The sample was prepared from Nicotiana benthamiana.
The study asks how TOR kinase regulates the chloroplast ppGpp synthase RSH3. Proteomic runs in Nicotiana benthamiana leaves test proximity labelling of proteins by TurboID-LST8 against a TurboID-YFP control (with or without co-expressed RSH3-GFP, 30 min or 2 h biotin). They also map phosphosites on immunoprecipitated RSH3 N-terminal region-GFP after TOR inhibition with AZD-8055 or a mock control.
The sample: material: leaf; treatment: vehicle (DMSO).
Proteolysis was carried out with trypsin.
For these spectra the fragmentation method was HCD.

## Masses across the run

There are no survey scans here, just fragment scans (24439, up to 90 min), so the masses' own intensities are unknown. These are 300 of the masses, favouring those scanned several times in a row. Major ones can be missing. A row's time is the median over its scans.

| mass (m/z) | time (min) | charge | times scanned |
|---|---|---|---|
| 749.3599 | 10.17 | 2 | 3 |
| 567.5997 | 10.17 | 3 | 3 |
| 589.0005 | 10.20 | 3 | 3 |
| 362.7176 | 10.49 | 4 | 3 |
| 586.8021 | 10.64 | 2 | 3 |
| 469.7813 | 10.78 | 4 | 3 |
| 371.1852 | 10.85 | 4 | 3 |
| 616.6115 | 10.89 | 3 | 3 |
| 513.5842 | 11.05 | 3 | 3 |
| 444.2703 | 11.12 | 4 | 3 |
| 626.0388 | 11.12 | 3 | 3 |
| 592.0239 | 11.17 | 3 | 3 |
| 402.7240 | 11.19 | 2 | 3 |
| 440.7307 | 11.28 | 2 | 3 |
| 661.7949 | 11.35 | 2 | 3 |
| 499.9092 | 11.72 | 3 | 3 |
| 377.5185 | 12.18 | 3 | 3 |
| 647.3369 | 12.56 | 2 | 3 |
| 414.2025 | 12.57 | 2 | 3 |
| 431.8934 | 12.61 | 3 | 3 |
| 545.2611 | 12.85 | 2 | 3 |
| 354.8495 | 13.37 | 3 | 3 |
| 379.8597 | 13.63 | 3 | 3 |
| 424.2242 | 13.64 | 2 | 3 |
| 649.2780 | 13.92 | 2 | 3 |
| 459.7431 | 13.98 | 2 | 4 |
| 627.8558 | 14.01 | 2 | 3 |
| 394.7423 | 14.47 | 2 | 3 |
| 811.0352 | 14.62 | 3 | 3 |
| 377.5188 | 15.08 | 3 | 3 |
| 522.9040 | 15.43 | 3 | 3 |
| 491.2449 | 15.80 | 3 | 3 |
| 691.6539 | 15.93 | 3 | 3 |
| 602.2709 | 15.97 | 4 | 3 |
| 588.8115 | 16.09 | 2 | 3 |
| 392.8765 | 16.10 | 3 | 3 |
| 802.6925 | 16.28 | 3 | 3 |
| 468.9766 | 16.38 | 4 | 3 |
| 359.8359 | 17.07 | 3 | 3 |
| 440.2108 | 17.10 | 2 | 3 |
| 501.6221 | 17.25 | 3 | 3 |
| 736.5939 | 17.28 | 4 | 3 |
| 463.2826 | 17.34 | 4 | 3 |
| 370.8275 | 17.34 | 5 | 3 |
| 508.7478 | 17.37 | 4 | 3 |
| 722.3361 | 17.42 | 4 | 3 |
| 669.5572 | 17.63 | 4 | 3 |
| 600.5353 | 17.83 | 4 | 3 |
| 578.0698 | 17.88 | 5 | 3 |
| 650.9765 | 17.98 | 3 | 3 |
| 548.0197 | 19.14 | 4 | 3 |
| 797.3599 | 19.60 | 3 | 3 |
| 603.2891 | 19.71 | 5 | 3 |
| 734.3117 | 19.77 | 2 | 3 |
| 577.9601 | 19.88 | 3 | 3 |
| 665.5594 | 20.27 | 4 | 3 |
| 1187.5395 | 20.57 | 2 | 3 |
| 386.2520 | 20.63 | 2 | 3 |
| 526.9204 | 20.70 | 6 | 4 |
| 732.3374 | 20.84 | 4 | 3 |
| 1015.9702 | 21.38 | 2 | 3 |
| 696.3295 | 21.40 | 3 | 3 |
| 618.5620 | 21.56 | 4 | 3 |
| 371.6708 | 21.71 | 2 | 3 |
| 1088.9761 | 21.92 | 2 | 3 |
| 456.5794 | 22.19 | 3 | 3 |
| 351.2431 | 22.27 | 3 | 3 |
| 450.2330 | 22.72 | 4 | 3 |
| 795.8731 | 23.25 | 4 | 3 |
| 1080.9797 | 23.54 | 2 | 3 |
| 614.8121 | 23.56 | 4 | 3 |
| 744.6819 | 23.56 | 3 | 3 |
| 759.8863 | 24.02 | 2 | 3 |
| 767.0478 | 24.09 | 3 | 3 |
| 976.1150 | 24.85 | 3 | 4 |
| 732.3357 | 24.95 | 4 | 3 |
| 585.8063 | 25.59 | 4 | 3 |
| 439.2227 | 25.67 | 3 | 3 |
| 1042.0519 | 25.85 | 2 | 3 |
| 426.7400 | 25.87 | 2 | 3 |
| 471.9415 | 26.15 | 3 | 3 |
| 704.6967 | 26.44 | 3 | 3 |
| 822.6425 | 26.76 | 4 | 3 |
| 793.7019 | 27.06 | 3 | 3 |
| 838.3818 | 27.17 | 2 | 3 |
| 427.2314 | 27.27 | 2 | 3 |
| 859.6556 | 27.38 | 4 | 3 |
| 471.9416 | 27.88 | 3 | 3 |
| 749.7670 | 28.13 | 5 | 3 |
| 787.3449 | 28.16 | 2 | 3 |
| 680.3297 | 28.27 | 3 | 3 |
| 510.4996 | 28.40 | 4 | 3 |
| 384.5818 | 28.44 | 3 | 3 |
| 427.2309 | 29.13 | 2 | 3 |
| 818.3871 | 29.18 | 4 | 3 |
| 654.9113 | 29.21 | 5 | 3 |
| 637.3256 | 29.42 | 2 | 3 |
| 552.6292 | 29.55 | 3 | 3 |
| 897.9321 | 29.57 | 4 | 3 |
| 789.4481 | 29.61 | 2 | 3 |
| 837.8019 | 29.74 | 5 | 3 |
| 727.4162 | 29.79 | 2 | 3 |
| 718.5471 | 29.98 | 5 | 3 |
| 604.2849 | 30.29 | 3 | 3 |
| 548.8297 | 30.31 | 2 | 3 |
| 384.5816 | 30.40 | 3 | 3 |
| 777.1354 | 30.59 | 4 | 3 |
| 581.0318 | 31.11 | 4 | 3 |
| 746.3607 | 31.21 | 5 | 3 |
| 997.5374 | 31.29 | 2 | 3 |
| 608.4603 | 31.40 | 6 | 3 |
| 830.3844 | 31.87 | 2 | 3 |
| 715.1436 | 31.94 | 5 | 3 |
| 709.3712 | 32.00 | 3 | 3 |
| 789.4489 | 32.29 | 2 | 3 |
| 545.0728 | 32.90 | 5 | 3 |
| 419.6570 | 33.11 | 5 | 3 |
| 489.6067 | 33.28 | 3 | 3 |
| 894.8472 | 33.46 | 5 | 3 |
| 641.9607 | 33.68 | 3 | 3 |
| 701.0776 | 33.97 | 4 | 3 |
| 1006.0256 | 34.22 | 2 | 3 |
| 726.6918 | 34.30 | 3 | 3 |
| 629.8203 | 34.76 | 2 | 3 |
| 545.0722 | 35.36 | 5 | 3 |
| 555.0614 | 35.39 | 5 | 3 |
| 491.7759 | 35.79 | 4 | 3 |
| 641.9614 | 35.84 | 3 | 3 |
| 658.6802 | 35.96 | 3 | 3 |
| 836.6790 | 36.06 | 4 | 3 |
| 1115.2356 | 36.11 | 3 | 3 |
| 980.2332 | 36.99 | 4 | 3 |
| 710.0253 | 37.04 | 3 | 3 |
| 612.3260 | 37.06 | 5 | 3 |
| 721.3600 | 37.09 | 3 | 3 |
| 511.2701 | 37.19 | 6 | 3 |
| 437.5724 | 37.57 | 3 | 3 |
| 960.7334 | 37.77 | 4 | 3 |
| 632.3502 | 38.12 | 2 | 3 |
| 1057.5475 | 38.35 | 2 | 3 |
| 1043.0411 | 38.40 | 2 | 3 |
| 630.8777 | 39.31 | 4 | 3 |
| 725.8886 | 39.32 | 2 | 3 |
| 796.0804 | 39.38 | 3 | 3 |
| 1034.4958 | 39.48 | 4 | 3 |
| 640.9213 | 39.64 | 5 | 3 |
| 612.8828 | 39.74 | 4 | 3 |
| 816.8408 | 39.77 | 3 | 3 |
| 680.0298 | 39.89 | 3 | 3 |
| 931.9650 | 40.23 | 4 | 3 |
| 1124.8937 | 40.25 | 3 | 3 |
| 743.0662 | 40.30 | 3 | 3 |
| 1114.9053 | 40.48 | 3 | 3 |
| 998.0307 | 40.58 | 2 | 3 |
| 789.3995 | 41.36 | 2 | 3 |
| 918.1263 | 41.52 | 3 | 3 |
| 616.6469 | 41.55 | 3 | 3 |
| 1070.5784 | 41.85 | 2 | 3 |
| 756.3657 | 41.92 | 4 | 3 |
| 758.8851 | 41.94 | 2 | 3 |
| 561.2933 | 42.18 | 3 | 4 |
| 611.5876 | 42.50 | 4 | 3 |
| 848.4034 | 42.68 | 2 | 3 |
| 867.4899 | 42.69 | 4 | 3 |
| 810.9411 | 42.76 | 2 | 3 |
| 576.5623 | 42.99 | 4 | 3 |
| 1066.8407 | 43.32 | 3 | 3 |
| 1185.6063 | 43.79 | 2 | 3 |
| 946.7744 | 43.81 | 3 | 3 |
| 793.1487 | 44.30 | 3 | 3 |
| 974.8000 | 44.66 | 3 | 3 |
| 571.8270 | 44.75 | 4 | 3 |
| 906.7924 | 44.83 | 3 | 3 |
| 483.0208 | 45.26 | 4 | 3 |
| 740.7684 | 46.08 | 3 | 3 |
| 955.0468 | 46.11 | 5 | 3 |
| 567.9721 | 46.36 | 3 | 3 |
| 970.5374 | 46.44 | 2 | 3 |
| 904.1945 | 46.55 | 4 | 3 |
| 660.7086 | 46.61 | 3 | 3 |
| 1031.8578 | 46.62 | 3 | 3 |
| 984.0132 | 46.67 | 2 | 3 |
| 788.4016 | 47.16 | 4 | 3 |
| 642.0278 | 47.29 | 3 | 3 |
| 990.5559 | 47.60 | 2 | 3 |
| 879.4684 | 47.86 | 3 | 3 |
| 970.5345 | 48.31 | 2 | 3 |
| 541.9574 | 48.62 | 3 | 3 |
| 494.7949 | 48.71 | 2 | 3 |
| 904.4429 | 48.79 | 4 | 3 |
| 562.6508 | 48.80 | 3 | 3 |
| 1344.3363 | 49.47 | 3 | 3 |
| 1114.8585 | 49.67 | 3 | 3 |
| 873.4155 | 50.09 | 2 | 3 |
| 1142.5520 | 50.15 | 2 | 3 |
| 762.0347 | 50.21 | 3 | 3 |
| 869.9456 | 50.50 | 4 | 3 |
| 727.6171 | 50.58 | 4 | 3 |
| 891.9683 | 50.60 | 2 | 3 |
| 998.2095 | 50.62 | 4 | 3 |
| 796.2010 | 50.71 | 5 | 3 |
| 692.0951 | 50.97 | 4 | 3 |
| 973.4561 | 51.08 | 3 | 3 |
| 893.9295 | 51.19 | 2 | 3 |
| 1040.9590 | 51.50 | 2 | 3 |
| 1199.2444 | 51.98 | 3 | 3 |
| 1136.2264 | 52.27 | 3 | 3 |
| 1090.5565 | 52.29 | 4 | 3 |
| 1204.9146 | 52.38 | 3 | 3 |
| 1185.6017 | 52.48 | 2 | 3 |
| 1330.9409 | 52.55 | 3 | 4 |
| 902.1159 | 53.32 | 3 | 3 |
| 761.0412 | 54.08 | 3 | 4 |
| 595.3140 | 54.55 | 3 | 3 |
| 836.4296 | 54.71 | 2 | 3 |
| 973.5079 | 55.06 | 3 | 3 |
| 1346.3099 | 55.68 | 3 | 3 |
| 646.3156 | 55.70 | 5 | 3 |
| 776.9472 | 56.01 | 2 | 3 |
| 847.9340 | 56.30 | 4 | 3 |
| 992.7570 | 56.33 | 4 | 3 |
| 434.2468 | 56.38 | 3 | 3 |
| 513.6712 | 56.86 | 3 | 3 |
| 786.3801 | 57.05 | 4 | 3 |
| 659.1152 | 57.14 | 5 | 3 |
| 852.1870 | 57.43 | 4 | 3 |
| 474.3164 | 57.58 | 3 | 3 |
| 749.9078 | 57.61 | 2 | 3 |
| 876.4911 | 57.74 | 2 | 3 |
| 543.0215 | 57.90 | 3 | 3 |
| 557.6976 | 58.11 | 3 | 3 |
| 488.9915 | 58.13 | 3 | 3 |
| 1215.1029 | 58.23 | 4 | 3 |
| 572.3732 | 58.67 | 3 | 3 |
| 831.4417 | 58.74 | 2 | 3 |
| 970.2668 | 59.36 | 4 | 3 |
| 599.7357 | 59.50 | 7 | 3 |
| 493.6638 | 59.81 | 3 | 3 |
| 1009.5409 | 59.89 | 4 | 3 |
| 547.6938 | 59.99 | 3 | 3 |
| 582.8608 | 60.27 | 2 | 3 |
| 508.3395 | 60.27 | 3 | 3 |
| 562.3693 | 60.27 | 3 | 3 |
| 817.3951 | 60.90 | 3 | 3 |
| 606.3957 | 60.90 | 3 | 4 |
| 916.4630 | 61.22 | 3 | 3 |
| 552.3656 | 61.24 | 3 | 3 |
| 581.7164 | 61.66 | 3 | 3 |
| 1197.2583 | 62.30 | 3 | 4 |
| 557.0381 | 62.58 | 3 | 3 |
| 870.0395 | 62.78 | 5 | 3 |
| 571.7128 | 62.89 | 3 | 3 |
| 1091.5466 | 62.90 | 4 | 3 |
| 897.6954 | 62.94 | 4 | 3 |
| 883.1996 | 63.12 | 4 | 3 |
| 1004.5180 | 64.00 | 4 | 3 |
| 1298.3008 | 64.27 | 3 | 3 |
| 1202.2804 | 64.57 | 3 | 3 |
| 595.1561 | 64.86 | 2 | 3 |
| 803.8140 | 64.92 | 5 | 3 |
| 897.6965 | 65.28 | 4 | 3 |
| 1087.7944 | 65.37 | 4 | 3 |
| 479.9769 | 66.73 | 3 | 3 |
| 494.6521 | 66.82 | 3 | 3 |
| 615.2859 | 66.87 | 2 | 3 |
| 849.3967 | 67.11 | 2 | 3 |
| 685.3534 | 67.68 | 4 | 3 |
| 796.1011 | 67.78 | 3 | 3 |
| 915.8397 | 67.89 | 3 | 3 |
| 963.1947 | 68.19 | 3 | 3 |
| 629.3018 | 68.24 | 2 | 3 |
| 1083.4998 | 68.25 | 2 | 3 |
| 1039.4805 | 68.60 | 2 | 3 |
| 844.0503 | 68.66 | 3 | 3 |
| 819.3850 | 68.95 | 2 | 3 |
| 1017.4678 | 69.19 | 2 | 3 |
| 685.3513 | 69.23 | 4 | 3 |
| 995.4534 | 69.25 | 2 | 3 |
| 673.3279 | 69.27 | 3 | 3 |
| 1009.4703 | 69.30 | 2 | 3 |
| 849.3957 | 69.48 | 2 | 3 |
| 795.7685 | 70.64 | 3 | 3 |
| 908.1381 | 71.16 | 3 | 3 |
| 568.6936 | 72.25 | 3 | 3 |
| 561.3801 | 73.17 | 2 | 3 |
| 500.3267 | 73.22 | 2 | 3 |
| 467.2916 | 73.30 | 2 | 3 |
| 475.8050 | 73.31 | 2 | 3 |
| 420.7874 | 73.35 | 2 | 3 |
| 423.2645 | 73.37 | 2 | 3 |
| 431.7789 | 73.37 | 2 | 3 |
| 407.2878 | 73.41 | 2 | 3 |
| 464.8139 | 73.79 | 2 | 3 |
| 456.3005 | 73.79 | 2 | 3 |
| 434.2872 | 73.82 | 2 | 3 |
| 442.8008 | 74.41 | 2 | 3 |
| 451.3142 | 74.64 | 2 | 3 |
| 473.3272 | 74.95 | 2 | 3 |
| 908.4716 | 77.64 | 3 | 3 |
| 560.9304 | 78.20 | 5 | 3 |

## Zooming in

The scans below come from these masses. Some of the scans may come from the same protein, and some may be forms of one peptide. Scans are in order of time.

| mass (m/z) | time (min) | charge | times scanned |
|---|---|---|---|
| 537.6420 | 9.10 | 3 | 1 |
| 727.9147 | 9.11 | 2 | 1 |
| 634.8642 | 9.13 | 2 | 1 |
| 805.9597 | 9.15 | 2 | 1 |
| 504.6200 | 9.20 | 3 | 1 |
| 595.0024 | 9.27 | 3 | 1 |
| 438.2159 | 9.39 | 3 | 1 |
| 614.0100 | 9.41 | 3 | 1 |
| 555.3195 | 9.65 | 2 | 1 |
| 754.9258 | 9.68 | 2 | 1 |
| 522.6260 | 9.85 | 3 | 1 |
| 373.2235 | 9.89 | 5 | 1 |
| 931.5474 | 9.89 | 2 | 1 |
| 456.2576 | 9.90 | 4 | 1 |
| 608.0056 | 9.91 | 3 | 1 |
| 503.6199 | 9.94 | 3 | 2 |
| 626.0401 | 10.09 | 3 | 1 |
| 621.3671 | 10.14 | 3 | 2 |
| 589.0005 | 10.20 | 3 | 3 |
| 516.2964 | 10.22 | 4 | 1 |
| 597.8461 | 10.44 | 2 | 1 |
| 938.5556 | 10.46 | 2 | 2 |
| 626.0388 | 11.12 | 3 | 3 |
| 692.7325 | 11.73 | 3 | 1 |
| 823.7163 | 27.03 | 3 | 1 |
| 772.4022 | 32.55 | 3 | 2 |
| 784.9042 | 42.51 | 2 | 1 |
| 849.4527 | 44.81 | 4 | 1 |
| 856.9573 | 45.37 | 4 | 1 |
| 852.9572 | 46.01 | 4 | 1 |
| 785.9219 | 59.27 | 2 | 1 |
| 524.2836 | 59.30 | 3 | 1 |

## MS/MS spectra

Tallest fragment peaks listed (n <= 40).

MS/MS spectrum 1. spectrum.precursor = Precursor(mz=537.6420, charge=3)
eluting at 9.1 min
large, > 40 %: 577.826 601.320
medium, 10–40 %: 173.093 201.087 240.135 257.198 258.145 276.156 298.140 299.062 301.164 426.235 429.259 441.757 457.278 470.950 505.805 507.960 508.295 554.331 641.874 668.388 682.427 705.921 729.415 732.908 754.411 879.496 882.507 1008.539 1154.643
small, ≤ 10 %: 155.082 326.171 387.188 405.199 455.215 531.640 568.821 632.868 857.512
Proposed peptides:
1. AEKKPAEKKPVEEK (prob. 99%)
From: a variant or close relative of Histone H2B (H2b, A2IBL2, Nicotiana benthamiana)
Annotation:
- 173.093: a2
- 201.087: b2
- 257.198: internal-KK
- 258.145: y2-H2O
- 276.156: y2
- 298.140: internal-PAE
- 301.164: y5 2+
- 326.171: internal-PVE
- 387.188: y3-H2O
- 405.199: y3
- 426.235: internal-KPAE
- 429.259: y7 2+
- 441.757: b8 2+
- 455.215: internal-PVEE
- 457.278: b4
- 470.950: y12 3+
- 505.805: b9 2+
- 531.640: parent-H2O 3+
- 554.331: b5
- 568.821: y10-H2O 2+
- 577.826: y10 2+
- 601.320: y5
- 632.868: y11-H2O 2+
- 641.874: y11 2+
- 668.388: b12 2+
- 705.921: y12 2+
- 729.415: y6
- 732.908: b13 2+
- 754.411: b7
- 857.512: y7
- 882.507: b8
- 1154.643: y10

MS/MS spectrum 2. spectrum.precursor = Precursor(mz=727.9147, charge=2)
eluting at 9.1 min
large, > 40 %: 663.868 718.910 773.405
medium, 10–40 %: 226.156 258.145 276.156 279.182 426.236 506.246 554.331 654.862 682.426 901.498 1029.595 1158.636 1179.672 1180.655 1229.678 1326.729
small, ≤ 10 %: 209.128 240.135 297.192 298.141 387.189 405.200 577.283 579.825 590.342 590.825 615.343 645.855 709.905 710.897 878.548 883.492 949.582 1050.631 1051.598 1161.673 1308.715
Proposed peptides:
1. KPAEKKPVATEEK (prob. 99%)
From: a variant or close relative of Histone H2B (H2b, A2IBL2, Nicotiana benthamiana)
Annotation:
- 209.128: b2-NH3
- 226.156: b2
- 258.145: y2-H2O
- 276.156: y2
- 279.182: b3-H2O
- 297.192: b3
- 298.141: internal-PAE
- 387.189: y3-H2O
- 405.200: y3
- 426.236: b4
- 506.246: y4
- 554.331: b5
- 577.283: y5
- 579.825: y10 2+
- 590.342: b11 2+
- 615.343: y11 2+
- 645.855: b12-H2O 2+
- 654.862: b12 2+
- 663.868: y12 2+
- 682.426: b6
- 718.910: parent-H2O 2+
- 773.405: y7
- 878.548: b8
- 883.492: y8-H2O
- 901.498: y8
- 949.582: b9
- 1029.595: y9
- 1050.631: b10
- 1158.636: y10
- 1161.673: b11-H2O
- 1179.672: b11
- 1229.678: y11
- 1308.715: b12
- 1326.729: y12

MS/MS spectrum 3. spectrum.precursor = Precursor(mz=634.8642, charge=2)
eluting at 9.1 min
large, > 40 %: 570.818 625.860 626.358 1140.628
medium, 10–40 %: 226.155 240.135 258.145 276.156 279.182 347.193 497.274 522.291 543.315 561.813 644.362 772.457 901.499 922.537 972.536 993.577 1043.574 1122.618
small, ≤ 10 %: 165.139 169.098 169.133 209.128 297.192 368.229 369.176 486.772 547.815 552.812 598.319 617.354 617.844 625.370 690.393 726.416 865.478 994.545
Proposed peptides:
1. KPAAEKTPVAEK (prob. 99%)
From: a variant or close relative of Histone H2B (H2b, A2IBL2, Nicotiana benthamiana)
Annotation:
- 169.098: internal-PA
- 209.128: b2-NH3
- 226.155: b2
- 240.135: internal-PAA
- 258.145: y2-H2O
- 276.156: y2
- 279.182: b3-H2O
- 297.192: b3
- 347.193: y3
- 368.229: b4
- 369.176: internal-PAAE
- 486.772: y9 2+
- 497.274: b5
- 522.291: y10 2+
- 543.315: y5
- 552.812: b11-H2O 2+
- 561.813: b11 2+
- 570.818: y11 2+
- 598.319: internal-PAAEKT
- 625.370: b6
- 625.860: parent-H2O 2+
- 626.358: parent-NH3 2+
- 644.362: y6
- 726.416: b7
- 772.457: y7
- 901.499: y8
- 922.537: b9
- 972.536: y9
- 993.577: b10
- 1043.574: y10
- 1122.618: b11
- 1140.628: y11

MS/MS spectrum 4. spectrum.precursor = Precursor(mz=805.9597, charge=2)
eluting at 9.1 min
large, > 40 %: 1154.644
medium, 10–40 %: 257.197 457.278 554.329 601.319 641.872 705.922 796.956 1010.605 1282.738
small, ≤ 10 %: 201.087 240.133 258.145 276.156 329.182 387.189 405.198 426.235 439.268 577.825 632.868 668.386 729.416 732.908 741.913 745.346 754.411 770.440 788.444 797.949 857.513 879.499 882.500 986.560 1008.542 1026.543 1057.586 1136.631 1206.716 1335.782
Same neutral mass as scan 1, in a different charge state and at about the same time. Recurring here: that scan's y3, y5, y6, y7, y10, y10 2+, y11 2+ and y12 2+.
Proposed peptides:
1. AEKKPAEKKPVEEK (prob. 99%)
From: a variant or close relative of Histone H2B (H2b, A2IBL2, Nicotiana benthamiana)
Annotation:
- 201.087: b2
- 257.197: internal-KK
- 258.145: y2-H2O
- 276.156: y2
- 329.182: b3
- 387.189: y3-H2O
- 405.198: y3
- 426.235: internal-KPAE
- 439.268: b4-H2O
- 457.278: b4
- 554.329: b5
- 577.825: y10 2+
- 601.319: y5
- 632.868: y11-H2O 2+
- 641.872: y11 2+
- 668.386: b12 2+
- 705.922: y12 2+
- 729.416: y6
- 732.908: b13 2+
- 754.411: b7
- 770.440: y13 2+
- 796.956: parent-H2O 2+
- 857.513: y7
- 882.500: b8
- 986.560: y8
- 1010.605: b9
- 1057.586: y9
- 1136.631: y10-H2O
- 1154.644: y10
- 1206.716: b11
- 1282.738: y11

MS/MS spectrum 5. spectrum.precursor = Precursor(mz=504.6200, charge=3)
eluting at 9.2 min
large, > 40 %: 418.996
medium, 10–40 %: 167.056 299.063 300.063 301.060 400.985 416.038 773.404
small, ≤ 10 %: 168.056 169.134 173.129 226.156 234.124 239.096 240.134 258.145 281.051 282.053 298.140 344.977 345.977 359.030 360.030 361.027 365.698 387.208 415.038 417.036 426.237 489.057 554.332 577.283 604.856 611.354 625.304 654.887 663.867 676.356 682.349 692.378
Proposed peptides:
1. KPAEK(+57.02)KPVATEEK (prob. 30%)
2. KPAEKK(+57.02)PVATEEK (prob. 5%)
Too few site-determining ions to place the modification firmly.
From: a variant or close relative of Histone H2B (H2b, A2IBL2, Nicotiana benthamiana), if the peptide is right
Annotation for the first candidate:
- 226.156: b2
- 258.145: y2-H2O
- 387.208: y7 2+
- 426.237: b4
- 554.332: b10 2+
- 577.283: y5
- 611.354: b5
- 676.356: y6
- 692.378: y12 2+
- 773.404: y7

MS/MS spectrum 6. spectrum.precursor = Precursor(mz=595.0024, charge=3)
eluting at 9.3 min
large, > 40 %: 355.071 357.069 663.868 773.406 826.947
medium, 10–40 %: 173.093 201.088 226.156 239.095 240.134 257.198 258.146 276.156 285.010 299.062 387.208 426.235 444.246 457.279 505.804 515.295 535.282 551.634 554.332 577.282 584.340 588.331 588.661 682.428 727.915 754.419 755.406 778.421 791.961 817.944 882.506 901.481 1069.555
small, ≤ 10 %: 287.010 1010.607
Relative to scan 2, this peptide measures about 328.17 Da heavier. The peaks in common include that scan's y2, y5, y7 and y12 2+. Moved by the same mass: scan 2's b2 to 554.332 (b5 here), b4 to 754.419 (b7 here), b5 to 882.506 (b8 here), b6 to 1010.607 (b9 here).
Proposed peptides:
1. AEKKPAEKKPVATEEK (prob. 99%)
From: a variant or close relative of Histone H2B (H2b, A2IBL2, Nicotiana benthamiana)
Annotation:
- 173.093: a2
- 201.088: b2
- 226.156: internal-KP
- 257.198: internal-KK
- 258.146: y2-H2O
- 276.156: y2
- 387.208: y7 2+
- 426.235: internal-KPAE
- 457.279: b4
- 505.804: b9 2+
- 515.295: y9 2+
- 554.332: b5
- 577.282: y5
- 663.868: y12 2+
- 727.915: y13 2+
- 754.419: b7
- 773.406: y7
- 791.961: y14 2+
- 882.506: b8
- 1010.607: b9

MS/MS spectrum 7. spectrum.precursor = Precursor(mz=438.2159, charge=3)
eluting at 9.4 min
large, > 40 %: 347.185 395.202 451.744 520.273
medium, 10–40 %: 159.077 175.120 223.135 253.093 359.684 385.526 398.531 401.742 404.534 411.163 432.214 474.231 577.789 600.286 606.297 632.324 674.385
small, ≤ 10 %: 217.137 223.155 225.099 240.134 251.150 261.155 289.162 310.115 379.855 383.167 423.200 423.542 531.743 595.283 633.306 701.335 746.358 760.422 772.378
Proposed peptides:
1. TGDHLATGDRGGR (prob. 99%)
From: Serine/threonine-protein phosphatase 2A 55 kDa regulatory subunit B (LOC104226436, A0A1U7W9R0, Nicotiana sylvestris)
Annotation:
- 159.077: b2
- 175.120: y1
- 223.135: y4 2+
- 223.155: internal-HL-CO
- 225.099: internal-DH-CO
- 251.150: internal-HL
- 253.093: internal-DH
- 289.162: y3
- 310.115: internal-GDH
- 347.185: y10 3+
- 359.684: y7 2+
- 383.167: a4
- 385.526: y11 3+
- 395.202: y8 2+
- 404.534: y12 3+
- 411.163: b4
- 423.200: internal-GDHL
- 432.214: parent-H2O 3+
- 451.744: y9 2+
- 520.273: y10 2+
- 577.789: y11 2+
- 595.283: b6
- 600.286: y6-NH3
- 606.297: y12 2+
- 701.335: y7-NH3

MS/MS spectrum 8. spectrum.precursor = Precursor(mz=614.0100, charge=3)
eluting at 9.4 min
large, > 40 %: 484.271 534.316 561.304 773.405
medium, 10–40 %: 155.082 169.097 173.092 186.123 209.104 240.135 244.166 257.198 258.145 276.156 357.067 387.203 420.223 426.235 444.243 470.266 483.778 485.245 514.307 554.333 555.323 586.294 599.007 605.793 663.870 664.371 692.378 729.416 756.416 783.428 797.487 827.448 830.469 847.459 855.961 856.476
Proposed peptides:
1. AEKKPAEK(+57.02)KPVATEEK (prob. 15%)
2. AEKKPAEKK(+57.02)PVATEEK (prob. 10%)
Too few site-determining ions to place the modification firmly.
From: a variant or close relative of Histone H2B (H2b, A2IBL2, Nicotiana benthamiana), if the peptide is right
Annotation for the first candidate:
- 173.092: a2
- 258.145: y2-H2O
- 276.156: y2
- 387.203: y7 2+
- 426.235: internal-KPAE
- 470.266: b8 2+
- 534.316: b9 2+
- 554.333: b5
- 692.378: y12 2+
- 773.405: y7
- 847.459: b15 2+

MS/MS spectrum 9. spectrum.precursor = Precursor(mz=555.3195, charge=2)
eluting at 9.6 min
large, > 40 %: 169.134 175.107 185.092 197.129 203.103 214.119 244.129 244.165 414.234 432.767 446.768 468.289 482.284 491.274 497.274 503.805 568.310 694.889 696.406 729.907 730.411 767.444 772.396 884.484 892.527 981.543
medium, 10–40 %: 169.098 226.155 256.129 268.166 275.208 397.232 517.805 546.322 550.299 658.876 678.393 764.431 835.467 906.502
Proposed peptides:
1. KPAAEKAPVAAG (prob. 98%)
From: Histone H2B (H2b, A2IBL2, Nicotiana benthamiana)
Annotation:
- 226.155: b2
- 268.166: internal-APV
- 397.232: b8 2+
- 414.234: y5
- 446.768: b9 2+
- 482.284: b10 2+
- 491.274: y11 2+
- 497.274: b5
- 517.805: b11 2+
- 546.322: parent-H2O 2+
- 568.310: internal-PAAEKA
- 678.393: b7-H2O
- 696.406: b7
- 884.484: y10
- 892.527: b9
- 981.543: y11

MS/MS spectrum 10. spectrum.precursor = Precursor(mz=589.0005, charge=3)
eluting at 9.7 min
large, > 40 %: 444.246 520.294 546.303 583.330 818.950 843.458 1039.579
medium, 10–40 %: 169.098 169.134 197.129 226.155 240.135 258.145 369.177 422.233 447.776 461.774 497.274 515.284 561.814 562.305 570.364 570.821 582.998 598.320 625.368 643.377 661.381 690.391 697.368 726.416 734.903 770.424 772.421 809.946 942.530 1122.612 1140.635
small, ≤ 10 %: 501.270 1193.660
Against scan 3, this peptide measures about 496.27 Da heavier. Recurring here: that scan's b2, b5, b6, b7, b11 and b11 2+. Moved by the same mass, divided by the ion's charge: scan 3's y2 to 772.421 (y7 here), y3 to 843.458 (y8 here), y5 to 1039.579 (y10 here), y6 to 1140.635 (y11 here), y9 2+ to 734.903 (y14 2+ here).
Proposed peptides:
1. KPAAEKTPVAEKAPAEK (prob. 99%)
From: a variant or close relative of Histone H2B (H2b, A2IBL2, Nicotiana benthamiana)
Annotation:
- 169.098: internal-PA
- 169.134: internal-PV-CO
- 197.129: internal-PV
- 226.155: b2
- 240.135: b5-H2O 2+
- 258.145: y5 2+
- 369.177: internal-PAAE
- 422.233: y8 2+
- 444.246: y4
- 461.774: b9 2+
- 497.274: b5
- 515.284: y5
- 520.294: y10 2+
- 546.303: y16 3+
- 561.814: b11 2+
- 562.305: y11-NH3 2+
- 570.821: y11 2+
- 582.998: parent-H2O 3+
- 583.330: parent-NH3 3+
- 598.320: internal-PAAEKT
- 625.368: b6
- 643.377: y6
- 661.381: b13 2+
- 726.416: b7
- 734.903: y14 2+
- 770.424: y15 2+
- 772.421: y7
- 809.946: b16 2+
- 818.950: y16 2+
- 843.458: y8
- 942.530: y9
- 1039.579: y10
- 1122.612: b11
- 1140.635: y11

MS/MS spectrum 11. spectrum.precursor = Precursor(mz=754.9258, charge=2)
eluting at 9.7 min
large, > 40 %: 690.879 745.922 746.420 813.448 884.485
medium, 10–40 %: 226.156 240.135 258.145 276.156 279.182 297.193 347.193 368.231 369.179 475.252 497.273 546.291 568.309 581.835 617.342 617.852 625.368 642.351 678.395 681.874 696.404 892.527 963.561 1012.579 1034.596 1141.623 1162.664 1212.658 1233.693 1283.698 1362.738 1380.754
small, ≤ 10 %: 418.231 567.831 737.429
Against scan 9, this peptide measures about 399.21 Da heavier. Shared peaks include scan 9's b2, b5, b7 and b9. Shifted by that mass, divided by the ion's charge: that scan's b10 2+ to 681.874 (b15 2+ here), y5 to 813.448 (y9 here), y10 to 1283.698 (y14 here), y11 to 1380.754 (y15 here), y11 2+ to 690.879 (y15 2+ here).
Proposed peptides:
1. KPAAEKAPVAAGAAEK (prob. 99%)
From: Histone H2B (H2b, A2IBL2, Nicotiana benthamiana)
Annotation:
- 226.156: b2
- 240.135: internal-PAA
- 258.145: y2-H2O
- 276.156: y2
- 279.182: b3-H2O
- 297.193: b3
- 347.193: y3
- 368.231: b4
- 369.179: internal-PAAE
- 418.231: y4
- 475.252: y5
- 497.273: b5
- 546.291: y6
- 568.309: internal-PAAEKA
- 581.835: b13 2+
- 625.368: b6
- 642.351: y14 2+
- 678.395: b7-H2O
- 681.874: b15 2+
- 690.879: y15 2+
- 696.404: b7
- 745.922: parent-H2O 2+
- 746.420: parent-NH3 2+
- 813.448: y9
- 884.485: y10
- 892.527: b9
- 963.561: b10
- 1012.579: y11
- 1034.596: b11
- 1141.623: y12
- 1162.664: b13
- 1212.658: y13
- 1233.693: b14
- 1283.698: y14
- 1362.738: b15
- 1380.754: y15

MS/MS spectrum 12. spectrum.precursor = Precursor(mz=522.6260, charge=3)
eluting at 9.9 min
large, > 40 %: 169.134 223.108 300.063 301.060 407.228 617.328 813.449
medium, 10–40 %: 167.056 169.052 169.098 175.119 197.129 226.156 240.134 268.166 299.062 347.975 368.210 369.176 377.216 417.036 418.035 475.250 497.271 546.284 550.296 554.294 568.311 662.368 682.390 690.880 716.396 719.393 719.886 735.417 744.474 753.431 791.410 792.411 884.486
Proposed peptides:
1. K(+57.02)PAAEKAPVAAGAAEK (prob. 25%)
2. (+57.02)-KPAAEKAPVAAGAAEK (prob. 20%)
3. KPAAEK(+57.02)APVAAGAAEK (prob. 20%)
4. KPAAE(+57.02)KAPVAAGAAEK (prob. 10%)
Too few site-determining ions to place the modification firmly.
From: Histone H2B (H2b, A2IBL2, Nicotiana benthamiana), if the peptide is right
Annotation for the first candidate:
- 169.098: b3-NH3 2+
- 169.134: internal-PV-CO
- 197.129: internal-PV
- 240.134: internal-PAA
- 268.166: internal-APV
- 368.210: b7-H2O 2+
- 369.176: internal-PAAE
- 377.216: b7 2+
- 407.228: y9 2+
- 475.250: y5
- 497.271: internal-PAAEK
- 554.294: b5
- 568.311: internal-PAAEKA
- 617.328: y7
- 682.390: b6
- 690.880: y15 2+
- 716.396: y8
- 735.417: b7-H2O
- 753.431: b7
- 813.449: y9
- 884.486: y10

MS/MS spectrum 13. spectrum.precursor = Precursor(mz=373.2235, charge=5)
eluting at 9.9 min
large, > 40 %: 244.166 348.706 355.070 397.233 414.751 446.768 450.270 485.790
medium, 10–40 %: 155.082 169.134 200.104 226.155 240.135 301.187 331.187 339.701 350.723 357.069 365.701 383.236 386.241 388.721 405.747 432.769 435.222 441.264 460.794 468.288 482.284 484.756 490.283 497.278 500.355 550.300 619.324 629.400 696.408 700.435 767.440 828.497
Relative to scan 11, this peptide measures about 353.24 Da heavier. The peaks in common include that scan's b2, b5 and b7. Moved by the same mass: that scan's y2 to 629.400 (y5 here), y3 to 700.435 (y6 here), y5 to 828.497 (y8 here).
Proposed peptides:
1. KPAAEKAPVAAGAAEKKPK (prob. 99%)
From: Histone H2B (H2b, A2IBL2, Nicotiana benthamiana)
Annotation:
- 200.104: internal-AAG
- 226.155: b2
- 240.135: b5-H2O 2+
- 244.166: y2
- 339.701: b7-H2O 2+
- 348.706: b7 2+
- 350.723: y6 2+
- 386.241: y7 2+
- 388.721: b8-NH3 2+
- 397.233: b8 2+
- 405.747: y8-H2O 2+
- 414.751: y8 2+
- 441.264: y9-H2O 2+
- 446.768: b9 2+
- 450.270: y9 2+
- 482.284: b10 2+
- 485.790: y10 2+
- 497.278: b5
- 500.355: y4
- 629.400: y5
- 696.408: b7
- 700.435: y6
- 828.497: y8

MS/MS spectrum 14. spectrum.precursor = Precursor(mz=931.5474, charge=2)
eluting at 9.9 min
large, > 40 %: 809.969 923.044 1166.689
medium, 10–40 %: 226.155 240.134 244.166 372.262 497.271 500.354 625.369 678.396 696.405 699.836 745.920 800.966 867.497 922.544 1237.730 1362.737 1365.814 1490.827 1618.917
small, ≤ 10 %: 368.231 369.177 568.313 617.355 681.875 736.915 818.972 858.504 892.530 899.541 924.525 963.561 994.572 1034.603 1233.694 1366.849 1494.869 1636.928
Same neutral mass as scan 13, in a different charge state and at about the same time. The peaks in common include that scan's b2, b5, b7, y2 and y4.
Proposed peptides:
1. KPAAEKAPVAAGAAEKKPK (prob. 99%)
From: Histone H2B (H2b, A2IBL2, Nicotiana benthamiana)
Annotation:
- 226.155: b2
- 240.134: internal-PAA
- 244.166: y2
- 368.231: b4
- 369.177: internal-PAAE
- 372.262: y3
- 497.271: b5
- 500.354: y4
- 568.313: internal-PAAEKA
- 617.355: b14 2+
- 625.369: b6
- 678.396: b7-H2O
- 681.875: b15 2+
- 696.405: b7
- 736.915: b16-H2O 2+
- 745.920: b16 2+
- 800.966: b17-H2O 2+
- 809.969: b17 2+
- 818.972: y17 2+
- 858.504: b18 2+
- 867.497: y18 2+
- 892.530: b9
- 899.541: y9
- 922.544: parent-H2O 2+
- 923.044: parent-NH3 2+
- 963.561: b10
- 1034.603: b11
- 1166.689: y12
- 1233.694: b14
- 1237.730: y13
- 1362.737: b15
- 1365.814: y14
- 1490.827: b16
- 1494.869: y15
- 1618.917: b17
- 1636.928: y17

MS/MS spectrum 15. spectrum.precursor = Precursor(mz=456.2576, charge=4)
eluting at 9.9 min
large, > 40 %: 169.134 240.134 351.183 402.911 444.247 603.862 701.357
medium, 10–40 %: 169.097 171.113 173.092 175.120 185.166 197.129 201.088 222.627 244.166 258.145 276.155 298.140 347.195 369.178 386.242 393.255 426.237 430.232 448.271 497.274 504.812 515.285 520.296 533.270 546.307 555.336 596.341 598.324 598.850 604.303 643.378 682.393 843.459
Compared with scan 10, the neutral mass is about 57.02 Da heavier. Recurring here: that scan's b5, y4, y5, y5 2+, y6, y8 and y10 2+. Moved by the same mass: that scan's b6 to 682.393.
Proposed peptides:
1. KPAAEK(+57.02)TPVAEKAPAEK (prob. 50%)
2. K(+57.02)PAAEKTPVAEKAPAEK (prob. 15%)
3. (+57.02)-KPAAEKTPVAEKAPAEK (prob. 15%)
Too few site-determining ions to place the modification firmly.
From: a variant or close relative of Histone H2B (H2b, A2IBL2, Nicotiana benthamiana), if the peptide is right
Annotation for the first candidate:
- 222.627: y4 2+
- 240.134: b5-H2O 2+
- 258.145: y5 2+
- 276.155: y2
- 298.140: internal-PAE
- 347.195: y3
- 369.178: internal-PAAE
- 426.237: y4-H2O
- 444.247: y4
- 497.274: b5
- 515.285: y5
- 520.296: y10 2+
- 596.341: internal-PVAEKA
- 643.378: y6
- 682.393: b6
- 843.459: y8

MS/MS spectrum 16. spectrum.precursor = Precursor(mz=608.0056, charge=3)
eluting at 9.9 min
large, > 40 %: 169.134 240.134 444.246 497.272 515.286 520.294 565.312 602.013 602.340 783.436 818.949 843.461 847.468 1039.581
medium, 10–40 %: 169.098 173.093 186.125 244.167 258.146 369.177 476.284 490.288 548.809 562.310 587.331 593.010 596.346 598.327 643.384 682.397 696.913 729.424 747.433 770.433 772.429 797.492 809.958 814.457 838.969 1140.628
Proposed peptides:
1. K(+57.02)PAAEKTPVAEKAPAEK (prob. 40%)
2. (+57.02)-KPAAEKTPVAEKAPAEK (prob. 40%)
3. KPAAEK(+57.02)TPVAEKAPAEK (prob. 5%)
Too few site-determining ions to place the modification firmly.
From: a variant or close relative of Histone H2B (H2b, A2IBL2, Nicotiana benthamiana)
Annotation for the first candidate:
- 169.098: b3-NH3 2+
- 240.134: internal-PAA
- 258.146: y5 2+
- 369.177: internal-PAAE
- 444.246: y4
- 490.288: b9 2+
- 497.272: y5-H2O
- 515.286: y5
- 520.294: y10 2+
- 562.310: y11-NH3 2+
- 596.346: internal-PVAEKA
- 602.013: parent-H2O 3+
- 602.340: parent-NH3 3+
- 643.384: y6
- 682.397: b6
- 770.433: y15 2+
- 772.429: y7
- 783.436: b7
- 809.958: y16-H2O 2+
- 818.949: y16 2+
- 843.461: y8
- 1039.581: y10
- 1140.628: y11

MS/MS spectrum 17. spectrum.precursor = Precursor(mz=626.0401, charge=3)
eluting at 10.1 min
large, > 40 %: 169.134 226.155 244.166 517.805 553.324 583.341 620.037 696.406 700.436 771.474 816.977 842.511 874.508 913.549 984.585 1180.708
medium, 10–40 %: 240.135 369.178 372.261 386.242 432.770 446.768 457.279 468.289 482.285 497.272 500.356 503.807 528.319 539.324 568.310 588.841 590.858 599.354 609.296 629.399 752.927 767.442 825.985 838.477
Proposed peptides: unidentified

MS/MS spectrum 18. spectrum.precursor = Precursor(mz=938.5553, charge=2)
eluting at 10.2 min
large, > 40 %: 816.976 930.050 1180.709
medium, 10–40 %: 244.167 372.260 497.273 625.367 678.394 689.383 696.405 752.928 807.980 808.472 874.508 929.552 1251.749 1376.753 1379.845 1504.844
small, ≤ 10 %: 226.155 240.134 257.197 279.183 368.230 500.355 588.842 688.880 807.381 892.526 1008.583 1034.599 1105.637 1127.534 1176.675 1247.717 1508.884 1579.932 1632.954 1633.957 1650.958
Proposed peptides: not identified

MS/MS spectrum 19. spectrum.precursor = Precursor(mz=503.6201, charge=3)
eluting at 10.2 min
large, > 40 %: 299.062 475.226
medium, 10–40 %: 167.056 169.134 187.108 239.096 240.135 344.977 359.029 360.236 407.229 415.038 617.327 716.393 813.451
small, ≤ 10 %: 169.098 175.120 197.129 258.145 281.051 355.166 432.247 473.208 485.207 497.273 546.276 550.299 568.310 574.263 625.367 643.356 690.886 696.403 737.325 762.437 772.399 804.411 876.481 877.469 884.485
Same neutral mass as scan 11, in a different charge state. The peaks in common include that scan's b5, b6, b7, y9, y10 and y15 2+.
Proposed peptides:
1. KPAAEKAPVAAGAAEK (prob. 90%)
From: Histone H2B (H2b, A2IBL2, Nicotiana benthamiana)
Annotation:
- 240.135: b5-H2O 2+
- 258.145: y2-H2O
- 407.229: y9 2+
- 497.273: b5
- 568.310: internal-PAAEKA
- 617.327: y7
- 625.367: b6
- 690.886: y15 2+
- 696.403: b7
- 716.393: y8
- 813.451: y9
- 884.485: y10

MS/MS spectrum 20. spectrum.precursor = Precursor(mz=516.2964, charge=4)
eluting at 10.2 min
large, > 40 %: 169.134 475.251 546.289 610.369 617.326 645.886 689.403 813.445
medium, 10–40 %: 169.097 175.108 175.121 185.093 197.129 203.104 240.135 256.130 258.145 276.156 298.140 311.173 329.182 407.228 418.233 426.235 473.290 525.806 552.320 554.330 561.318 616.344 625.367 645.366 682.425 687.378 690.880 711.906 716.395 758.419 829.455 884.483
Against scan 19, the neutral mass is about 553.32 Da heavier. Shared peaks include that scan's y7, y8, y9, y9 2+, y10 and y15 2+.
Proposed peptides:
1. KPAEKKPAAEKAPVAAGAAEK (prob. 99%)
From: Histone H2B (H2b, A2IBL2, Nicotiana benthamiana)
Annotation:
- 169.097: internal-PA
- 169.134: internal-PV-CO
- 197.129: internal-PV
- 240.135: internal-PAA
- 258.145: y2-H2O
- 276.156: y2
- 298.140: internal-PAE
- 329.182: y3-H2O
- 407.228: y9 2+
- 418.233: y4
- 426.235: b4
- 475.251: y5
- 525.806: b10 2+
- 546.289: y6
- 554.330: b5
- 617.326: y7
- 625.367: b12 2+
- 645.366: y20 3+
- 682.425: b6
- 690.880: y15 2+
- 716.395: y8
- 813.445: y9
- 884.483: y10

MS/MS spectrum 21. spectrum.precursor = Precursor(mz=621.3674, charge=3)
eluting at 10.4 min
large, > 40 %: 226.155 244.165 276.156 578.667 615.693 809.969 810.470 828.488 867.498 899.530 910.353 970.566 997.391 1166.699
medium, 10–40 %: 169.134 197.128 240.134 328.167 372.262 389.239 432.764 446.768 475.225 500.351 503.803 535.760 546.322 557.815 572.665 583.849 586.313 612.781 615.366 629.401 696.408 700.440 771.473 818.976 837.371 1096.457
Same neutral mass as scan 14, in a different charge state. Recurring here: scan 14's b17 2+, y2, y3, y4, y9, y12, y17 2+ and y18 2+.
Proposed peptides:
1. KPAAEKAPVAAGAAEKKPK (prob. 99%)
From: Histone H2B (H2b, A2IBL2, Nicotiana benthamiana)
Annotation:
- 169.134: internal-PV-CO
- 197.128: internal-PV
- 226.155: b2
- 240.134: b5-H2O 2+
- 244.165: y2
- 372.262: y3
- 446.768: b9 2+
- 500.351: y4
- 546.322: b12 2+
- 578.667: y18 3+
- 583.849: y12 2+
- 615.366: parent-H2O 3+
- 615.693: parent-NH3 3+
- 629.401: y5
- 696.408: b7
- 700.440: y6
- 771.473: y7
- 809.969: b17 2+
- 810.470: y8-H2O
- 818.976: y17 2+
- 828.488: y8
- 867.498: y18 2+
- 899.530: y9
- 970.566: y10
- 1166.699: y12

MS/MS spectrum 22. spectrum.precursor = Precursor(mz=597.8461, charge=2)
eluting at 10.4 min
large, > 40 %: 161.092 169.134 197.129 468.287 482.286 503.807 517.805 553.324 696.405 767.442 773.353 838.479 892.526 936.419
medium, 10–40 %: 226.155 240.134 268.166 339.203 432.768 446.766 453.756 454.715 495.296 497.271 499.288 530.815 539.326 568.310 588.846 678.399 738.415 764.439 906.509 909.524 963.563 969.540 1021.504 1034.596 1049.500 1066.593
Proposed peptides:
1. KPAVEKAPAAAAA (prob. 99%)
From: a variant or close relative of Histone H2B (H2b, A2IBL2, Nicotiana benthamiana)
Annotation:
- 161.092: y2
- 226.155: b2
- 240.134: internal-APA
- 268.166: internal-PAV
- 446.766: b9 2+
- 482.286: b10 2+
- 517.805: b11 2+
- 553.324: b12 2+
- 588.846: parent-H2O 2+
- 892.526: b9
- 963.563: b10
- 969.540: y11
- 1034.596: b11
- 1066.593: y12

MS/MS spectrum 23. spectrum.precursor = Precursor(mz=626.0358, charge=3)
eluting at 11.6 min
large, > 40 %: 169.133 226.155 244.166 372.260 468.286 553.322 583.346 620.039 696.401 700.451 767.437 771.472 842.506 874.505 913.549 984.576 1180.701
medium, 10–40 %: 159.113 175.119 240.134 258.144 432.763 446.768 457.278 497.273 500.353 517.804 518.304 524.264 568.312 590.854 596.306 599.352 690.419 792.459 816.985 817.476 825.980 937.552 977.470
Proposed peptides: not identified

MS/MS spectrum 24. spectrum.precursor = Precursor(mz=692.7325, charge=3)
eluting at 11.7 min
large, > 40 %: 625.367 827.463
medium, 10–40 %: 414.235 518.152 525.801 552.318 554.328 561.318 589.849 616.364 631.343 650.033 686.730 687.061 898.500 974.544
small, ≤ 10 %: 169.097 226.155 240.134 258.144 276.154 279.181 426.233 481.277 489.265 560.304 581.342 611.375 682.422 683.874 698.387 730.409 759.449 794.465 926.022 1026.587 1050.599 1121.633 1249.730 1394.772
Proposed peptides: none found

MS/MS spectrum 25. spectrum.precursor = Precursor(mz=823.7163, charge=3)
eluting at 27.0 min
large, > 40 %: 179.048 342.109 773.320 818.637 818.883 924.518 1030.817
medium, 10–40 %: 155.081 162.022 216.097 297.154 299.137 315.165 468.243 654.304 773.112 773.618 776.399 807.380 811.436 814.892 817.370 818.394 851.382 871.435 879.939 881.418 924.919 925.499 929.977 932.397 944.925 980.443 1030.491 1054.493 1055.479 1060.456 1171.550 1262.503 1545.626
Proposed peptides:
1. GKAPISQ(+0.98)QLPGESDQDYADFSSK (prob. 45%)
2. GKAPISQQ(+0.98)LPGESDQDYADFSSK (prob. 40%)
Too few site-determining ions to place the modification firmly.
From: Chloroplast stem-loop binding protein of 41 kDa b, chloroplastic (LOC107782473, A0A1S3Z334, Nicotiana tabacum)
Annotation for the first candidate:
- 468.243: y4
- 654.304: y6
- 773.320: y14 2+
- 811.436: b8
- 817.370: y7
- 924.518: b9
- 932.397: y8
- 1060.456: y9
- 1262.503: y11
- 1545.626: y14

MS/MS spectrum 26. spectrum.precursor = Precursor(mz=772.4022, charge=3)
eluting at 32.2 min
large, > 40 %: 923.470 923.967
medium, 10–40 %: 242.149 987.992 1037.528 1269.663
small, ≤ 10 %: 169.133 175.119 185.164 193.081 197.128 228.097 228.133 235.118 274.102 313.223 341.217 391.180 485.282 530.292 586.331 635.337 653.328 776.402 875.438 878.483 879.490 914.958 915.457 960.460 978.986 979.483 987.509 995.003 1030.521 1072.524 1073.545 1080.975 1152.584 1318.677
Proposed peptides:
1. VGVASVM(+15.99)SHISTGGGASLELLEGK (prob. 35%)
From: Phosphoglycerate kinase, chloroplastic (Q42961, Nicotiana tabacum), if the peptide is right
Annotation:
- 776.402: y16-NH3 2+
- 995.003: y20 2+
- 1030.521: y21 2+
- 1318.677: y14

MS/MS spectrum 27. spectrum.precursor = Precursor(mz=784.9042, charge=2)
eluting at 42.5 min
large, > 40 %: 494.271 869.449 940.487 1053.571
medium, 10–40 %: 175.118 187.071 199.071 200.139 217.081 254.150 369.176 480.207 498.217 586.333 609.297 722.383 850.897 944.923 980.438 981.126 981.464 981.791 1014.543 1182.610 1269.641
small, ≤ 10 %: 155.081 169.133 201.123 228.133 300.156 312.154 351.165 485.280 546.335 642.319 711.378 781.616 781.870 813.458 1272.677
Proposed peptides:
1. EGLSEIAFLDYGVR (prob. 99%)
From: Protein trichome birefringence-like 39 (LOC107811314, A0A1S4BS31, Nicotiana tabacum)
Annotation:
- 175.118: y1
- 187.071: b2
- 199.071: internal-SE-H2O
- 201.123: internal-LS
- 217.081: internal-SE
- 300.156: b3
- 369.176: b4-H2O
- 494.271: y4
- 498.217: b5-H2O
- 609.297: y5
- 711.378: y13-H2O 2+
- 722.383: y6
- 869.449: y7
- 940.487: y8
- 1053.571: y9
- 1182.610: y10
- 1269.641: y11

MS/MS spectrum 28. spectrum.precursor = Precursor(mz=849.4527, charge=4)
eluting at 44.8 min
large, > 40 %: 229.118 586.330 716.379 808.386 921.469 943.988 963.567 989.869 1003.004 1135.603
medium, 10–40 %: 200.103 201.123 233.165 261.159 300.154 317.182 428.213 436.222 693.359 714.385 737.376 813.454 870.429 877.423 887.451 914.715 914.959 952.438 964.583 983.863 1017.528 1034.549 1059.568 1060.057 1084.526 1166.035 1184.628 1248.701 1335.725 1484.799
Proposed peptides:
1. LDAQPELFIHIIPDKTNNSLTIIDSGIGMTK (prob. 90%)
From: a variant or close relative of Heat shock cognate protein 80-like (LOC104215281, A0A1U7VN87, Nicotiana sylvestris)
Annotation:
- 200.103: internal-AQ
- 201.123: a2
- 229.118: b2
- 233.165: internal-LF-CO
- 261.159: internal-LF
- 300.154: b3
- 428.213: b4
- 436.222: y4
- 693.359: y7
- 716.379: b19 3+
- 808.386: y8
- 921.469: y9
- 989.869: y27 3+
- 1003.004: y19 2+
- 1017.528: y10-NH3
- 1034.549: y10
- 1059.568: y20 2+
- 1135.603: y11
- 1184.628: y22 2+
- 1248.701: y12
- 1335.725: y13

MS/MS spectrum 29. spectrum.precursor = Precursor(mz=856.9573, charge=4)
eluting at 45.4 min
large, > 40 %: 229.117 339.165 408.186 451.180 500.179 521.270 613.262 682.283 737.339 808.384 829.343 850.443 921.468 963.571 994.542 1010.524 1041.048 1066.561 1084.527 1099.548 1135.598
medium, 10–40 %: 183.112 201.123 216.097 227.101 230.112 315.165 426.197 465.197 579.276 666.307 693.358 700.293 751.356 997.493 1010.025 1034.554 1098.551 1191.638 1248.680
Proposed peptides:
1. LDSQPELFIHIIPDKTNNTLTIIDSGIGMTK (prob. 90%)
From: Heat shock cognate protein 80-like (LOC104215281, A0A1U7VN87, Nicotiana sylvestris)
Annotation:
- 201.123: a2
- 229.117: b2
- 315.165: internal-SGIG
- 426.197: b4-H2O
- 693.358: y7
- 808.384: y8
- 921.468: y9
- 994.542: y27 3+
- 1010.025: y19 2+
- 1010.524: y19 2+ isotope
- 1034.554: y10
- 1066.561: y20 2+
- 1135.598: y11
- 1191.638: y22 2+
- 1248.680: y12

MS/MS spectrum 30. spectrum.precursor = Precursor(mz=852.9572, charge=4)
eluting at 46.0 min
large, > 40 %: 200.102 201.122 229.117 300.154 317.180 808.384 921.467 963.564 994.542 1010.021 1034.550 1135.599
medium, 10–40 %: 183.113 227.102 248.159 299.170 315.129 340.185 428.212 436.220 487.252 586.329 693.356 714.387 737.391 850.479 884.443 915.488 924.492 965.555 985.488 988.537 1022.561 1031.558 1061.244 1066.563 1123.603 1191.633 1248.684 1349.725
Proposed peptides:
1. LDAQPELFIHIIPDKTNNTLTIIDSGIGMTK (prob. 99%)
From: a variant or close relative of Heat shock cognate protein 80-like (LOC104215281, A0A1U7VN87, Nicotiana sylvestris)
Annotation:
- 200.102: internal-AQ
- 201.122: a2
- 227.102: internal-PE
- 229.117: b2
- 248.159: y2
- 300.154: b3
- 315.129: internal-DAQ
- 340.185: internal-PEL
- 428.212: b4
- 436.220: y4
- 487.252: internal-PELF
- 693.356: y7
- 737.391: internal-PELFIH
- 808.384: y8
- 921.467: y9
- 994.542: y27 3+
- 1010.021: y19 2+
- 1034.550: y10
- 1066.563: y20 2+
- 1135.599: y11
- 1191.633: y22 2+
- 1248.684: y12
- 1349.725: y13

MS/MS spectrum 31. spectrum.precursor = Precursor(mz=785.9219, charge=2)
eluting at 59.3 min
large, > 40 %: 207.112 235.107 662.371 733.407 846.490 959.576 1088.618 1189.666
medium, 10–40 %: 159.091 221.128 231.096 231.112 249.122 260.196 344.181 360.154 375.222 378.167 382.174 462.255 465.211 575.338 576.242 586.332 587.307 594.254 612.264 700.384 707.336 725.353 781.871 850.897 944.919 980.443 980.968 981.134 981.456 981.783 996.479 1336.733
Proposed peptides:
1. SFFTEIIASISDIK (prob. 99%)
From: Serine/threonine-protein phosphatase 2A 55 kDa regulatory subunit B (LOC104226436, A0A1U7W9R0, Nicotiana sylvestris)
Annotation:
- 207.112: a2
- 221.128: internal-FT-CO
- 231.096: internal-TE
- 231.112: internal-FT-H2O
- 235.107: b2
- 249.122: internal-FT
- 260.196: y2
- 344.181: internal-TEI
- 360.154: internal-FTE-H2O
- 375.222: y3
- 378.167: internal-FTE
- 382.174: b3
- 462.255: y4
- 465.211: b4-H2O
- 575.338: y5
- 586.332: y11-H2O 2+
- 594.254: b5-H2O
- 612.264: b5
- 662.371: y6
- 707.336: b6-H2O
- 725.353: b6
- 733.407: y7
- 846.490: y8
- 959.576: y9
- 1088.618: y10
- 1189.666: y11
- 1336.733: y12

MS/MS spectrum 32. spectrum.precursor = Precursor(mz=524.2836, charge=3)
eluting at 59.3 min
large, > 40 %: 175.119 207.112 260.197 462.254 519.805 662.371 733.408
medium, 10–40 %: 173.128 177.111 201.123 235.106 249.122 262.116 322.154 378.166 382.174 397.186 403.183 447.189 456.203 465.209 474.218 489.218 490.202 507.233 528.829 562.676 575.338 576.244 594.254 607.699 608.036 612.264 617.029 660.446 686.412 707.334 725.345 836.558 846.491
The same neutral mass as scan 31, in a different charge state and at about the same time. Shared peaks include that scan's b5, b6, y2, y4, y5, y6, y7 and y8.
Proposed peptides:
1. SFFTEIIASISDIK (prob. 99%)
From: Serine/threonine-protein phosphatase 2A 55 kDa regulatory subunit B (LOC104226436, A0A1U7W9R0, Nicotiana sylvestris)
Annotation:
- 173.128: internal-SI-CO
- 201.123: internal-SI
- 207.112: a2
- 235.106: b2
- 249.122: internal-FT
- 260.197: y2
- 378.166: internal-FTE
- 382.174: b3
- 403.183: internal-SISD
- 462.254: y4
- 465.209: b4-H2O
- 575.338: y5
- 594.254: b5-H2O
- 612.264: b5
- 662.371: y6
- 707.334: b6-H2O
- 725.345: b6
- 733.408: y7
- 846.491: y8

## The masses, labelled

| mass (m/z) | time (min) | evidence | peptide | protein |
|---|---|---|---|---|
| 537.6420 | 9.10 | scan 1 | AEKKPAEKKPVEEK | a variant or close relative of H2b |
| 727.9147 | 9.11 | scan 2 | KPAEKKPVATEEK | a variant or close relative of H2b |
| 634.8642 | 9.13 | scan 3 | KPAAEKTPVAEK | a variant or close relative of H2b |
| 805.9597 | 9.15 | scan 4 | AEKKPAEKKPVEEK | a variant or close relative of H2b |
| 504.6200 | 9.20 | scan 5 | KPAEK(+57.02)KPVATEEK (only a guess) | a variant or close relative of H2b, if the peptide is right |
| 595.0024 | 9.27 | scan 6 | AEKKPAEKKPVATEEK | a variant or close relative of H2b |
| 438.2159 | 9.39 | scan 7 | TGDHLATGDRGGR | Serine/threonine-protein phosphatase 2A 55 kDa regulatory subunit B (A0A1U7W9R0) |
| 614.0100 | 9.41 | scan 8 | AEKKPAEK(+57.02)KPVATEEK (only a guess) | a variant or close relative of H2b, if the peptide is right |
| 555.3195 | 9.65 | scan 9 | KPAAEKAPVAAG | H2b |
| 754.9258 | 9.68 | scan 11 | KPAAEKAPVAAGAAEK | H2b |
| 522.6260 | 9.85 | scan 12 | K(+57.02)PAAEKAPVAAGAAEK (only a guess) | H2b, if the peptide is right |
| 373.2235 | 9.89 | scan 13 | KPAAEKAPVAAGAAEKKPK | H2b |
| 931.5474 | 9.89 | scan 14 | KPAAEKAPVAAGAAEKKPK | H2b |
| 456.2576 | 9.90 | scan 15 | KPAAEK(+57.02)TPVAEKAPAEK (uncertain) | a variant or close relative of H2b, if the peptide is right |
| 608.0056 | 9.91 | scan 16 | K(+57.02)PAAEKTPVAEKAPAEK (site uncertain) | a variant or close relative of H2b |
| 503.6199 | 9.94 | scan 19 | KPAAEKAPVAAGAAEK | H2b |
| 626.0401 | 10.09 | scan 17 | not assigned | - |
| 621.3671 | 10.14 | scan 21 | KPAAEKAPVAAGAAEKKPK | H2b |
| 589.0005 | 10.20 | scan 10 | KPAAEKTPVAEKAPAEK | a variant or close relative of H2b |
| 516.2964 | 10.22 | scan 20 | KPAEKKPAAEKAPVAAGAAEK | H2b |
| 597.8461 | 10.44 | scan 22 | KPAVEKAPAAAAA | a variant or close relative of H2b |
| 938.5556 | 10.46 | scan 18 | not assigned | - |
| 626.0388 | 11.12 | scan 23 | not assigned | - |
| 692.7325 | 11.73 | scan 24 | not assigned | - |
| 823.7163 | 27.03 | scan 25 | GKAPISQ(+0.98)QLPGESDQDYADFSSK (site uncertain) | Chloroplast stem-loop binding protein of 41 kDa b, chloroplastic (A0A1S3Z334) |
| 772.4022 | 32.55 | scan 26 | VGVASVM(+15.99)SHISTGGGASLELLEGK (only a guess) | Phosphoglycerate kinase, chloroplastic (Q42961), if the peptide is right |
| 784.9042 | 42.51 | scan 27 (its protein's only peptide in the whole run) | EGLSEIAFLDYGVR | Protein trichome birefringence-like 39 (A0A1S4BS31) (rests on one peptide) |
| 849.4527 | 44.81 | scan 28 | LDAQPELFIHIIPDKTNNSLTIIDSGIGMTK | a variant or close relative of Heat shock cognate protein 80-like (A0A1U7VN87) |
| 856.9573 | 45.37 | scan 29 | LDSQPELFIHIIPDKTNNTLTIIDSGIGMTK | Heat shock cognate protein 80-like (A0A1U7VN87) |
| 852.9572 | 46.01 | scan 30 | LDAQPELFIHIIPDKTNNTLTIIDSGIGMTK | a variant or close relative of Heat shock cognate protein 80-like (A0A1U7VN87) |
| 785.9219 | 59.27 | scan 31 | SFFTEIIASISDIK | Serine/threonine-protein phosphatase 2A 55 kDa regulatory subunit B (A0A1U7W9R0) |
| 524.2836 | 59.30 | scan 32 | SFFTEIIASISDIK | Serine/threonine-protein phosphatase 2A 55 kDa regulatory subunit B (A0A1U7W9R0) |

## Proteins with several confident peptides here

- Scans 1, 2, 3, 4, 6, 9, 10, 11, 13, 14, 16, 19, 20, 21 and 22: 10 peptides of Histone H2B (H2b, A2IBL2, Nicotiana benthamiana) or of its close relatives. Scans 5, 8, 12 and 15 may belong here too.
- Scans 7, 31 and 32: 2 peptides of Serine/threonine-protein phosphatase 2A 55 kDa regulatory subunit B (LOC104226436, A0A1U7W9R0, Nicotiana sylvestris). These scans cover residues 53-65 and 343-356 of its 521 residues.
- Scans 28, 29 and 30: 3 peptides of Heat shock cognate protein 80-like (LOC104215281, A0A1U7VN87, Nicotiana sylvestris) or of its close relatives.